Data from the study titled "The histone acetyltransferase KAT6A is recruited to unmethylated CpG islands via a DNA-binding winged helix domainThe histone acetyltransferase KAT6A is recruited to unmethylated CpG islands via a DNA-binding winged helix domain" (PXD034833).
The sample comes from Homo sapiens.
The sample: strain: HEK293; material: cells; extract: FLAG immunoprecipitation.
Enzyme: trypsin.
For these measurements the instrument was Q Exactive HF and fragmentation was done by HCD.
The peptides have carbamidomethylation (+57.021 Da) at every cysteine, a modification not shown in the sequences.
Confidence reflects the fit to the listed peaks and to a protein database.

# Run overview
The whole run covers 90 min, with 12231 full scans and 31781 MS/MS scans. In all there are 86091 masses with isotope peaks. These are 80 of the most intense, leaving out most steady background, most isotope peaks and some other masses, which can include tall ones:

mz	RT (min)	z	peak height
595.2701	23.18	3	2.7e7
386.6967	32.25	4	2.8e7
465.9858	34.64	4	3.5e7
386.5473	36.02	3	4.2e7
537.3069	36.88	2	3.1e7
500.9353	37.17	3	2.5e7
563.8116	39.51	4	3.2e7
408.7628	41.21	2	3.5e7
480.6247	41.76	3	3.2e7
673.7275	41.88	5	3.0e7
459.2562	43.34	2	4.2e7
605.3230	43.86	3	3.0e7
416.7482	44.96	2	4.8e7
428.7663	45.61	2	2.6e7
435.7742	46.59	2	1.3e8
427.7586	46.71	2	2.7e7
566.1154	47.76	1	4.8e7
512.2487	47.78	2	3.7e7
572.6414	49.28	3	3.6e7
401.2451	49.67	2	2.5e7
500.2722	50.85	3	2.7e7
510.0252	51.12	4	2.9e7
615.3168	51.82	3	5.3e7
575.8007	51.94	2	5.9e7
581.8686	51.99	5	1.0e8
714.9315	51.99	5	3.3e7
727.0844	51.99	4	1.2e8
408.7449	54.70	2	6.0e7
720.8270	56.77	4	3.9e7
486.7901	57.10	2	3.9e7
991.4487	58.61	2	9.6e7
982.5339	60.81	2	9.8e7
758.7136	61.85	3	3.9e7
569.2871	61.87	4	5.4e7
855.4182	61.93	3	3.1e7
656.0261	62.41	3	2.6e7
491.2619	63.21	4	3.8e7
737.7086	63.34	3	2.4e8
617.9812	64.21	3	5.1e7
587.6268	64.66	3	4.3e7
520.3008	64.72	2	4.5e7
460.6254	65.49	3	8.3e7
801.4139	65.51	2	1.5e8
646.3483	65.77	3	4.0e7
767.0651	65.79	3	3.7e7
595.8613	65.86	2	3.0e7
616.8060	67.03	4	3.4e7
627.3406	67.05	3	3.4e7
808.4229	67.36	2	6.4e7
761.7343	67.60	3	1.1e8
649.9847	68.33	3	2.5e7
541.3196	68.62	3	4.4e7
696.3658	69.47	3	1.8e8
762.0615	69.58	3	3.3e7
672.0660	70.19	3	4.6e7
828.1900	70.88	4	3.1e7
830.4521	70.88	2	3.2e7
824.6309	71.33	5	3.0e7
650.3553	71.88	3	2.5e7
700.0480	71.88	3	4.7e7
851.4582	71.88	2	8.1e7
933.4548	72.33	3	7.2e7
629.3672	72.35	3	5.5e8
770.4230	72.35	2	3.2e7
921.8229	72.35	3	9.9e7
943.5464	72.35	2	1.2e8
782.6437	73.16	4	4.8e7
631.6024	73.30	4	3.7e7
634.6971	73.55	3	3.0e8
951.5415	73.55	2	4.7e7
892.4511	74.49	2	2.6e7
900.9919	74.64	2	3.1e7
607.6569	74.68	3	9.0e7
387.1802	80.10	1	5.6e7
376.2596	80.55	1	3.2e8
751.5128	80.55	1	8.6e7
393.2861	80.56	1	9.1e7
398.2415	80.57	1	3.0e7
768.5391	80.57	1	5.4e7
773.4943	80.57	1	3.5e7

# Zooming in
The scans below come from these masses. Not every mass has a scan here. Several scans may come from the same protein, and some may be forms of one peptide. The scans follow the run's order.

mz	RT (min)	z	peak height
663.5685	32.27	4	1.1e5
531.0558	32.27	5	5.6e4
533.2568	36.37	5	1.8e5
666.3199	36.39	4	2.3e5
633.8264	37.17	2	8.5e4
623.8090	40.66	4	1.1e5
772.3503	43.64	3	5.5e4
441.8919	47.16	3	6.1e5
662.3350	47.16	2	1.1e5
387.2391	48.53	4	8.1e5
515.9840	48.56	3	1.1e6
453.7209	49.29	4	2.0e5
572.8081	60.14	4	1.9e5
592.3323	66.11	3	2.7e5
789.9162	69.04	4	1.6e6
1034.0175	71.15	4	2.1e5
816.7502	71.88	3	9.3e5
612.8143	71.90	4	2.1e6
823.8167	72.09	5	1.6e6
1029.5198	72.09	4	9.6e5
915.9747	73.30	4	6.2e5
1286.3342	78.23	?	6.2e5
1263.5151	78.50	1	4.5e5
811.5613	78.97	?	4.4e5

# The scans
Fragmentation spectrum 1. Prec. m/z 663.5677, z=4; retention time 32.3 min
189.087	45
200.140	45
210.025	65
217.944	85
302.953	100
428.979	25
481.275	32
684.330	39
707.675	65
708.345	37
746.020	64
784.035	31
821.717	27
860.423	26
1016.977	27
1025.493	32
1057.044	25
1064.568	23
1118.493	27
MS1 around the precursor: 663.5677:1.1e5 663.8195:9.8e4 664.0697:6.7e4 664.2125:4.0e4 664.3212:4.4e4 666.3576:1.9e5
Proposed sequence: STNLDASENTGNKQDDKSSDKQLR
Confidence in the match: 90%
Source protein: Protein ELYS (AHCTF1, Q8WYP5)
Explained peaks: 189.087 (b2), 481.275 (y8(2+)), 707.675 (y19(3+)), 746.020 (y20(3+)), 821.717 (y22(3+)), 860.423 (y15(2+)), 1016.977 (y18-NH3(2+)), 1025.493 (y18(2+)), 1118.493 (b21(2+))

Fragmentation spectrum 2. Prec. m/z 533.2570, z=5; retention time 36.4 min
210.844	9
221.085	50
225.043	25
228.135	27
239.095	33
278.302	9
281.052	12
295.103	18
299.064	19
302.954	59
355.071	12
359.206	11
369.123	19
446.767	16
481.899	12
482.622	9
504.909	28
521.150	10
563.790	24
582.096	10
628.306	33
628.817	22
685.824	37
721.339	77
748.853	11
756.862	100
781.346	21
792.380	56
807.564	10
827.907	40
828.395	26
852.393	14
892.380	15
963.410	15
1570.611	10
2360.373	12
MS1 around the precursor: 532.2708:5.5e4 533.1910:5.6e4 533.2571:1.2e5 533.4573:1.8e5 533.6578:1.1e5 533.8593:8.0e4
Proposed sequence: VQADIHDTQAAAADEHRTGSTQSPR
Confidence in the match: 90%
Source protein: TGF-beta-activated kinase 1 and MAP3K7-binding protein 3 (TAB3, Q8N5C8)
Explained peaks: 228.135 (b2), 359.206 (y3), 504.909 (y14(3+)), 563.790 (y10(2+)), 628.306 (y11(2+)), 685.824 (y12(2+)), 721.339 (y13(2+)), 756.862 (y14(2+)), 792.380 (y15(2+)), 827.907 (y16(2+))

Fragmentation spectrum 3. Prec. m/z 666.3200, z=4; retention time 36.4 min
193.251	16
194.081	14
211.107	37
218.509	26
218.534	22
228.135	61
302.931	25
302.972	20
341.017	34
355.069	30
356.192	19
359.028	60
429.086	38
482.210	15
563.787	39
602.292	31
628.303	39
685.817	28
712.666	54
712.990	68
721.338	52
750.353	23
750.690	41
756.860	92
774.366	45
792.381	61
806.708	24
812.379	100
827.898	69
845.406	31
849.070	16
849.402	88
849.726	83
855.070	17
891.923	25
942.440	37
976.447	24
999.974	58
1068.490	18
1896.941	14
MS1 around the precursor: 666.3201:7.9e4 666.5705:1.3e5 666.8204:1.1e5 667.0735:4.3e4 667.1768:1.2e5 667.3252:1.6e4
The same neutral mass as scan 2, in a different charge state and at about the same time. The peaks in common include that scan's b2, y10(2+), y11(2+), y12(2+), y13(2+), y14(2+), y15(2+) and y16(2+).
Proposed sequence: VQADIHDTQAAAADEHRTGSTQSPR
Confidence in the match: 99%
Source protein: TGF-beta-activated kinase 1 and MAP3K7-binding protein 3 (TAB3, Q8N5C8)
Explained peaks: 211.107 (b2-NH3), 228.135 (b2), 563.787 (y10(2+)), 602.292 (b12-H2O(2+)), 628.303 (y11(2+)), 685.817 (y12(2+)), 712.666 (y20(3+)), 721.338 (y13(2+)), 750.353 (y21(3+)), 750.690 (y21(3+) iso1), 756.860 (y14(2+)), 792.381 (y15(2+)), 812.379 (y23(3+)), 827.898 (y16(2+)), 855.070 (y24(3+)), 891.923 (y17(2+)), 942.440 (y18(2+)), 999.974 (y19(2+)), 1068.490 (y20(2+))

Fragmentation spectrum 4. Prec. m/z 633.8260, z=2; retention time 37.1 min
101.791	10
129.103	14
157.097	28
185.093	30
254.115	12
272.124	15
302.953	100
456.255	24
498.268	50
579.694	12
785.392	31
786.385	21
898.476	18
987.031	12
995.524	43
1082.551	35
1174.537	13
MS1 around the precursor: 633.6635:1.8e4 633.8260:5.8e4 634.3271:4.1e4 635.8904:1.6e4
Proposed sequence: SPSPISNQPSPR
Confidence in the match: 90%
Source protein: TGF-beta-activated kinase 1 and MAP3K7-binding protein 3 (TAB3, Q8N5C8)
Explained peaks: 157.097 (a2), 185.093 (b2), 254.115 (b3-H2O), 272.124 (b3), 456.255 (y4), 498.268 (y9(2+)), 785.392 (y7), 898.476 (y8), 995.524 (y9), 1082.551 (y10)

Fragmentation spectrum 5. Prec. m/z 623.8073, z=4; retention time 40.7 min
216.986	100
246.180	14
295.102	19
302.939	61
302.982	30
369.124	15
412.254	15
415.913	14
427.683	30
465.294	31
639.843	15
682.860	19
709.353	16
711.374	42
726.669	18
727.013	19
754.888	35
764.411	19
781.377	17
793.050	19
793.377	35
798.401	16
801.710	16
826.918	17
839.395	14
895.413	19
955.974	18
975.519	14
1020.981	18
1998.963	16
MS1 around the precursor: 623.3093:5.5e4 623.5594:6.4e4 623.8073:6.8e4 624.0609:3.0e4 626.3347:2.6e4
Proposed sequence: LSLHEEEGSSGSEQKQGEGFKVK via the M+2 peak
Confidence in the match: 90%
Source protein: Ankyrin-3 (ANK3, Q12955)
Explained peaks: 246.180 (y2), 682.860 (y12(2+)), 709.353 (b6), 711.374 (y13(2+)), 754.888 (y14(2+)), 793.050 (y22(3+)), 798.401 (y15(2+)), 826.918 (y16(2+)), 895.413 (b8), 955.974 (y18(2+))

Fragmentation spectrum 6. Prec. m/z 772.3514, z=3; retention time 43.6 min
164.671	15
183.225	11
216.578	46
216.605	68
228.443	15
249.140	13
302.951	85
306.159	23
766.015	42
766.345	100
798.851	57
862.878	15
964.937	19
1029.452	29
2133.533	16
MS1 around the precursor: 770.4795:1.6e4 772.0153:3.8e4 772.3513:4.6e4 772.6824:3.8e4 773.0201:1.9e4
Proposed sequence: QQEGFKPNYMENREQEMR via the M+1 peak
Confidence in the match: 60%
Source protein: Paraspeckle component 1 (PSPC1, Q8WXF1), if the peptide is right
Explained peaks: 306.159 (y2), 766.015 (parent-H2O(3+)), 766.345 (parent-NH3(3+)), 798.851 (y12(2+)), 964.937 (y15(2+)), 1029.452 (y16(2+))

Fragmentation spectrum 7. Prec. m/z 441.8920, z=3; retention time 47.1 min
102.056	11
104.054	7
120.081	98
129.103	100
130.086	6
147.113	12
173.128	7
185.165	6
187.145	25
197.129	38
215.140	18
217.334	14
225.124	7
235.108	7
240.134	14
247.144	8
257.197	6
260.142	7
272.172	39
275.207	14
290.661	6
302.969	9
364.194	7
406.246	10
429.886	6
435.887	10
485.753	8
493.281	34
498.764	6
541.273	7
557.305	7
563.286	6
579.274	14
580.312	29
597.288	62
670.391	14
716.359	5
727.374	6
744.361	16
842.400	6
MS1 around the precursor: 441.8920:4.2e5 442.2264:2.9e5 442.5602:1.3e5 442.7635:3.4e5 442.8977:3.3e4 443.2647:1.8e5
Proposed sequence: [Gln->pyro-Glu]-QLEKDFSSMKK
Confidence in the match: 99%
Source protein: Large ribosomal subunit protein uL3 (RPL3, P39023)
Explained peaks: 102.056 (imm. E), 104.054 (imm. M), 120.081 (imm. F), 129.103 (y1-H2O), 130.086 (y1-NH3), 147.113 (y1), 197.129 (a2), 225.124 (b2), 235.108 (FS internal), 247.144 (y4(2+)), 257.197 (y2-H2O), 260.142 (MK internal), 275.207 (y2), 290.661 (y5(2+)), 364.194 (y6(2+)), 406.246 (y3), 435.887 (parent-H2O(3+)), 485.753 (y8(2+)), 493.281 (y4), 541.273 (y9-H2O(2+)), 563.286 (y5-NH3), 579.274 (b5-H2O), 580.312 (y5), 597.288 (b5), 716.359 (a6), 727.374 (y6), 744.361 (b6), 842.400 (y7)

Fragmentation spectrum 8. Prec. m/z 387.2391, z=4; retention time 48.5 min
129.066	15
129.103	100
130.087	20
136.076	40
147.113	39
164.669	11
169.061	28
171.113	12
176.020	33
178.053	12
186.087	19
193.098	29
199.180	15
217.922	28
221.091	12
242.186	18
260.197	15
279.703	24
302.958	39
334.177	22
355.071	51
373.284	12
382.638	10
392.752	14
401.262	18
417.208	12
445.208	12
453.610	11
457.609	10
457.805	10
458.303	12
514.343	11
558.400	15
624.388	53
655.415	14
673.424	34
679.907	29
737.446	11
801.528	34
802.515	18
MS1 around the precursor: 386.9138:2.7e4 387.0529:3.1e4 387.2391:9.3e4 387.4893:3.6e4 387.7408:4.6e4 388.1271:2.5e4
Proposed sequence: IGQGYLIKDGKLIK
Confidence in the match: 99%
Source protein: Large ribosomal subunit protein uL3 (RPL3, P39023)
Explained peaks: 129.103 (y1-H2O), 130.087 (y1-NH3), 136.076 (imm. Y), 147.113 (y1), 171.113 (b2), 186.087 (GQ internal), 193.098 (GY-CO internal), 221.091 (GY internal), 242.186 (y2-H2O), 260.197 (y2), 279.703 (y5(2+)), 334.177 (GYL internal), 373.284 (y3), 392.752 (y7-NH3(2+)), 401.262 (y7(2+)), 457.805 (y8(2+)), 458.303 (y8(2+) iso1), 514.343 (y9(2+)), 558.400 (y5), 624.388 (y11(2+)), 655.415 (y6-H2O), 673.424 (y6), 679.907 (y12-NH3(2+)), 801.528 (y7)

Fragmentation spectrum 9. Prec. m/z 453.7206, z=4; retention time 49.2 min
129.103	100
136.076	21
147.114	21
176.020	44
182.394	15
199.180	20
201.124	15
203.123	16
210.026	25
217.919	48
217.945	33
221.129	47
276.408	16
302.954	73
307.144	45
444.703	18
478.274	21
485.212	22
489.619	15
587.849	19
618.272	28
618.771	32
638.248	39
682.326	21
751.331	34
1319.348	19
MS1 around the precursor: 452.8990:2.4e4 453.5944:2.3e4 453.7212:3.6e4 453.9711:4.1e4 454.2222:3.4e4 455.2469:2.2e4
Proposed sequence: TFKTVFAEHISDECK
Confidence in the match: 99%
Source protein: Large ribosomal subunit protein uL3 (RPL3, P39023)
Explained peaks: 129.103 (y1-H2O), 147.114 (y1), 221.129 (a2), 307.144 (y2), 444.703 (y7(2+)), 478.274 (b4), 618.272 (y10(2+)), 618.771 (y10(2+) iso1), 638.248 (y5), 751.331 (y6)

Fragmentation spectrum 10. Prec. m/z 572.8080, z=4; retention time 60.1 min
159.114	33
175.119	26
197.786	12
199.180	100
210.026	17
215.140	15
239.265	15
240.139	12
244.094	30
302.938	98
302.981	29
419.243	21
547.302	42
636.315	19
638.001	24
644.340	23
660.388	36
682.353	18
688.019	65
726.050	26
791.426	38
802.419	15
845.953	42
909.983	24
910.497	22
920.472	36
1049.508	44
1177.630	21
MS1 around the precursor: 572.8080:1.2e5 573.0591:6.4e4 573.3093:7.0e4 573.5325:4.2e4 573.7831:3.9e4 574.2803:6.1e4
Proposed sequence: LIDQQSNKLAKEEMLQMIR
Confidence in the match: 99%
Source protein: SWI/SNF-related matrix-associated actin-dependent regulator of chromatin subfamily A member 1 (SMARCA1, P28370)
Explained peaks: 175.119 (y1), 199.180 (a2), 244.094 (DQ internal), 419.243 (y3), 547.302 (y4), 660.388 (y5), 688.019 (y17(3+)), 791.426 (y6), 845.953 (y14(2+)), 909.983 (y15(2+)), 920.472 (y7), 1049.508 (y8)

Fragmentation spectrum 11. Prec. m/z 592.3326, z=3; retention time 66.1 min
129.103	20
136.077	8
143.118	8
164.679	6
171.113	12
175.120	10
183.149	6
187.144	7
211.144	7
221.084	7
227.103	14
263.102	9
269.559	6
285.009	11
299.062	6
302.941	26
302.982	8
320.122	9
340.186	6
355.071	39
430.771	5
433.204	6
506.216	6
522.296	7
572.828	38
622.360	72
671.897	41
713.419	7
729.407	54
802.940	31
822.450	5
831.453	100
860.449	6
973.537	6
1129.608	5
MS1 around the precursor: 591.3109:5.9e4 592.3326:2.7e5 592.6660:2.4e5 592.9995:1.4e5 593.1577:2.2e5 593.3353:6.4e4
Proposed sequence: IGFDVVTLSGTRGPLSR
Confidence in the match: 99%
Source protein: Cancer-related nucleoside-triphosphatase (NTPCR, Q9BSD7)
Explained peaks: 143.118 (a2), 171.113 (b2), 175.120 (y1), 183.149 (PL-CO internal), 211.144 (PL internal), 263.102 (FD internal), 320.122 (GFD internal), 433.204 (b4), 522.296 (y10(2+)), 572.828 (y11(2+)), 622.360 (y12(2+)), 671.897 (y13(2+)), 729.407 (y14(2+)), 802.940 (y15(2+)), 822.450 (y16-H2O(2+)), 831.453 (y16(2+))

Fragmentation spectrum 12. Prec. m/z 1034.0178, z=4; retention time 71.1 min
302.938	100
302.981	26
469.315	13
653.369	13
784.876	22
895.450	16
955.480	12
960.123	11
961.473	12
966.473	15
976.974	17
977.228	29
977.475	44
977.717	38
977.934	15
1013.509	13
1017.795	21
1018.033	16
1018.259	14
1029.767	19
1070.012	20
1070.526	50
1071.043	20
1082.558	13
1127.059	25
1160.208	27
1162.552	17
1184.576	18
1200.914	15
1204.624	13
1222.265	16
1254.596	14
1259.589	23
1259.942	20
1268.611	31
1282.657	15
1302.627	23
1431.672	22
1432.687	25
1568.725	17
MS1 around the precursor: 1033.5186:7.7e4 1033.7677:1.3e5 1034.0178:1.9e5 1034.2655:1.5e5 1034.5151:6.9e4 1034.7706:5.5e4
Proposed sequence: LIKNNASTDYDLSDKSINPLGGFVHYGEVTNDFVM[Oxidation]LK via the M+2 peak
Confidence in the match: 85%
Source protein: Large ribosomal subunit protein uL3 (RPL3, P39023)
Explained peaks: 469.315 (b4), 653.369 (y5), 784.876 (y13(2+)), 966.473 (y8-NH3), 976.974 (y35(4+)), 977.228 (y35(4+) iso1), 977.475 (y35(4+) iso2), 977.717 (y35(4+) iso3), 1070.012 (y19(2+)), 1082.558 (y9), 1127.059 (y20(2+)), 1160.208 (b32(3+)), 1259.589 (y34(3+)), 1268.611 (y11), 1282.657 (y23-NH3(2+)), 1431.672 (y12), 1432.687 (y12 iso1), 1568.725 (y13)

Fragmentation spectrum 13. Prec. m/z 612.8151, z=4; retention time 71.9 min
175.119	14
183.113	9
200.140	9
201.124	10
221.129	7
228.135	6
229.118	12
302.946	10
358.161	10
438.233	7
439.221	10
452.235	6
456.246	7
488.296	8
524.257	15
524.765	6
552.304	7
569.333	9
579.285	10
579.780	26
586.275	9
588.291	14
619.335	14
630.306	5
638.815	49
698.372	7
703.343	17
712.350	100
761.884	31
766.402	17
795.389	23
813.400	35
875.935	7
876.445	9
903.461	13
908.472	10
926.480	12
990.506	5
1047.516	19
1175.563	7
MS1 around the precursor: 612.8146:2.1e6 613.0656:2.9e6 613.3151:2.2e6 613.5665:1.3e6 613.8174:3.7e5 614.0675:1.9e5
Proposed sequence: QVLDLEDLVFTQGSHFMANKR
Confidence in the match: 99%
Source protein: U5 small nuclear ribonucleoprotein 200 kDa helicase (SNRNP200, O75643)
Explained peaks: 175.119 (y1), 200.140 (a2), 201.124 (LD-CO internal), 228.135 (b2), 229.118 (LD internal), 358.161 (DLE internal), 438.233 (b4-H2O), 439.221 (b4-NH3), 452.235 (y7(2+)), 456.246 (b4), 488.296 (y4), 524.257 (y9(2+)), 552.304 (b5-NH3), 569.333 (b5), 579.285 (y10-H2O(2+)), 579.780 (y10-NH3(2+)), 588.291 (y10(2+)), 619.335 (y5), 630.306 (y11-NH3(2+)), 638.815 (y11(2+)), 698.372 (b6), 703.343 (y18(3+)), 712.350 (y12(2+)), 761.884 (y13(2+)), 766.402 (y6), 795.389 (b7-H2O), 813.400 (b7), 875.935 (y15(2+)), 876.445 (y15(2+) iso1), 903.461 (y7), 908.472 (b8-H2O), 926.480 (b8), 1047.516 (y9)

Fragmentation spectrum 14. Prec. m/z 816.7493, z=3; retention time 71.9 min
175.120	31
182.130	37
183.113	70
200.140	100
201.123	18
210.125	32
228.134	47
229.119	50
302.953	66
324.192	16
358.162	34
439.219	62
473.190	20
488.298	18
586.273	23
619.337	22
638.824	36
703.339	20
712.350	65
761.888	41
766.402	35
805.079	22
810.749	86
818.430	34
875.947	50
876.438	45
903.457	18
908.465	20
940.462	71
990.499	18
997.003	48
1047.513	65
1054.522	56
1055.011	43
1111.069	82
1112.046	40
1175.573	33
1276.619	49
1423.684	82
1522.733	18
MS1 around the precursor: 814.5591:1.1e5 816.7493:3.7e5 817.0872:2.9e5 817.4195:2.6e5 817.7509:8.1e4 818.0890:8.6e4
The same neutral mass as scan 13, in a different charge state and at about the same time. Shared peaks include that scan's y5, y6, y7, y9, y11(2+), y12(2+), y13(2+) and y15(2+).
Proposed sequence: QVLDLEDLVFTQGSHFMANKR
Confidence in the match: 99%
Source protein: U5 small nuclear ribonucleoprotein 200 kDa helicase (SNRNP200, O75643)
Explained peaks: 175.120 (y1), 200.140 (a2), 201.123 (LD-CO internal), 210.125 (b2-H2O), 228.134 (b2), 229.119 (LD internal), 324.192 (b3-NH3), 358.162 (DLE internal), 439.219 (b4-NH3), 473.190 (DLED internal), 488.298 (y4), 619.337 (y5), 638.824 (y11(2+)), 703.339 (y12-H2O(2+)), 712.350 (y12(2+)), 761.888 (y13(2+)), 766.402 (y6), 810.749 (parent-H2O(3+)), 818.430 (y14(2+)), 875.947 (y15(2+)), 903.457 (y7), 908.465 (b8-H2O), 940.462 (y16(2+)), 990.499 (y8), 997.003 (y17(2+)), 1047.513 (y9), 1054.522 (y18(2+)), 1111.069 (y19(2+)), 1175.573 (y10), 1276.619 (y11), 1423.684 (y12), 1522.733 (y13)

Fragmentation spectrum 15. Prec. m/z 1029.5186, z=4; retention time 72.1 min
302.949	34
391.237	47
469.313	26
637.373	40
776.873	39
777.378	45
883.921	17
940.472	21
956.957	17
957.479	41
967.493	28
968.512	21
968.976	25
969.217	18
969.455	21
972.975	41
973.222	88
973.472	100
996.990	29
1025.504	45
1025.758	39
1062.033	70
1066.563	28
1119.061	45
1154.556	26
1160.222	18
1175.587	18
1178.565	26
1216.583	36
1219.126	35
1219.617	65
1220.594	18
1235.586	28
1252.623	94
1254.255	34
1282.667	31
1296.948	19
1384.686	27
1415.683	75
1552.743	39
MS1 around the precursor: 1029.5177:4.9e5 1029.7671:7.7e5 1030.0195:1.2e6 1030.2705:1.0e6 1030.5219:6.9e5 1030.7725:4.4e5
Proposed sequence: LIKNNASTDYDLSDKSINPLGGFVHYGEVTNDFVMLK
Confidence in the match: 90%
Source protein: Large ribosomal subunit protein uL3 (RPL3, P39023)
Explained peaks: 391.237 (y3), 469.313 (b4), 637.373 (y5), 776.873 (y13(2+)), 777.378 (y13(2+) iso1), 940.472 (b9-NH3), 956.957 (y17(2+)), 967.493 (y8), 972.975 (y35(4+)), 973.222 (y35(4+) iso1), 973.472 (y35(4+) iso2), 996.990 (b18(2+)), 1062.033 (y19(2+)), 1066.563 (y9), 1119.061 (y20(2+)), 1154.556 (y31(3+)), 1160.222 (b32(3+)), 1175.587 (y21(2+)), 1178.565 (y10-NH3), 1219.126 (y22(2+)), 1219.617 (y22(2+) iso1), 1235.586 (b11), 1252.623 (y11), 1254.255 (y34(3+)), 1296.948 (y35(3+)), 1415.683 (y12), 1552.743 (y13)

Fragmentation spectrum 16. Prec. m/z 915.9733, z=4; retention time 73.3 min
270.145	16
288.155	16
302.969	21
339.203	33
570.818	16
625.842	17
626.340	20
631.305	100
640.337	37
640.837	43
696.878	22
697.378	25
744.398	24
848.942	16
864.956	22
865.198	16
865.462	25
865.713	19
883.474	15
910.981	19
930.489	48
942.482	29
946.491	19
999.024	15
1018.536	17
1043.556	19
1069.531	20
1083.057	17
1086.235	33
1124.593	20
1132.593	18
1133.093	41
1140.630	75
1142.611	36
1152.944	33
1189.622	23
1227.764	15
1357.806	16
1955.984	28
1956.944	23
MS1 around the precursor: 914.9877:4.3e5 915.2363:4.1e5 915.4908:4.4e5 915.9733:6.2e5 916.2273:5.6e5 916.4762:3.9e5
Proposed sequence: ATTENLLNLVDQEERSAAPEPIQPISVIPGSGGEK via the M+1 peak
Confidence in the match: 25%
Also possible: ATTEN[Deamidated]LLNLVDQEERSAAPEPIQPISVIPGSGGEK, 15%; ATTENLLN[Deamidated]LVDQEERSAAPEPIQPISVIPGSGGEK, 10%
Source protein: TGF-beta-activated kinase 1 and MAP3K7-binding protein 3 (TAB3, Q8N5C8), if the peptide is right
Explained peaks (best match): 339.203 (PIQ internal), 570.818 (y12(2+)), 625.842 (y13-H2O(2+)), 626.340 (y13-NH3(2+)), 631.305 (y7), 697.378 (y21(3+)), 744.398 (y8), 930.489 (y10), 1043.556 (y11), 1140.630 (y12), 1955.984 (b18)

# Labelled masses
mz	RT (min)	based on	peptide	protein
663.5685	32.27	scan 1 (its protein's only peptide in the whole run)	STNLDASENTGNKQDDKSSDKQLR	AHCTF1 (rests on one peptide)
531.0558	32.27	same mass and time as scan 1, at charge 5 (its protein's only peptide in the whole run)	STNLDASENTGNKQDDKSSDKQLR	AHCTF1 (rests on one peptide)
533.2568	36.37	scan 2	VQADIHDTQAAAADEHRTGSTQSPR	TAB3
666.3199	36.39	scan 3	VQADIHDTQAAAADEHRTGSTQSPR	TAB3
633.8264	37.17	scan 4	SPSPISNQPSPR	TAB3
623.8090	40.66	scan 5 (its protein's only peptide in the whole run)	LSLHEEEGSSGSEQKQGEGFKVK via the M+2 peak	ANK3 (rests on one peptide)
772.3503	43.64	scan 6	QQEGFKPNYMENREQEMR via the M+1 peak (uncertain)	PSPC1, if the peptide is right
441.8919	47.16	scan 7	[Gln->pyro-Glu]-QLEKDFSSMKK	RPL3
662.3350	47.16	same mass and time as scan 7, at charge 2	[Gln->pyro-Glu]-QLEKDFSSMKK	RPL3
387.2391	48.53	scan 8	IGQGYLIKDGKLIK	RPL3
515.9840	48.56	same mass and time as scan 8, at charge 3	IGQGYLIKDGKLIK	RPL3
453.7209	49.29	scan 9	TFKTVFAEHISDECK	RPL3
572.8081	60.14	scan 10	LIDQQSNKLAKEEMLQMIR	SMARCA1
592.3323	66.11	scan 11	IGFDVVTLSGTRGPLSR	NTPCR
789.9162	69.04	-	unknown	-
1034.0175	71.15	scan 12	LIKNNASTDYDLSDKSINPLGGFVHYGEVTNDFVM[Oxidation]LK via the M+2 peak	RPL3
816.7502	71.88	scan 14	QVLDLEDLVFTQGSHFMANKR	SNRNP200
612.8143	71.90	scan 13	QVLDLEDLVFTQGSHFMANKR	SNRNP200
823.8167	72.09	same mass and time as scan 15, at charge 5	LIKNNASTDYDLSDKSINPLGGFVHYGEVTNDFVMLK	RPL3
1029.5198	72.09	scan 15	LIKNNASTDYDLSDKSINPLGGFVHYGEVTNDFVMLK	RPL3
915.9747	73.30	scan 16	ATTENLLNLVDQEERSAAPEPIQPISVIPGSGGEK via the M+1 peak (only a guess)	TAB3, if the peptide is right
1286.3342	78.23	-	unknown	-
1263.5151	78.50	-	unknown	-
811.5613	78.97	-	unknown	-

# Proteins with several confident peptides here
- Scans 2, 3 and 4: 2 peptides of TGF-beta-activated kinase 1 and MAP3K7-binding protein 3 (TAB3, Q8N5C8). These scans cover residues 383-394 and 650-674 of its 712 residues. Scan 16 may belong here too.
- Scans 7, 8, 9, 12 and 15: 4 peptides of Large ribosomal subunit protein uL3 (RPL3, P39023). These scans cover residues 101-115, 145-155 and 287-334 of its 403 residues.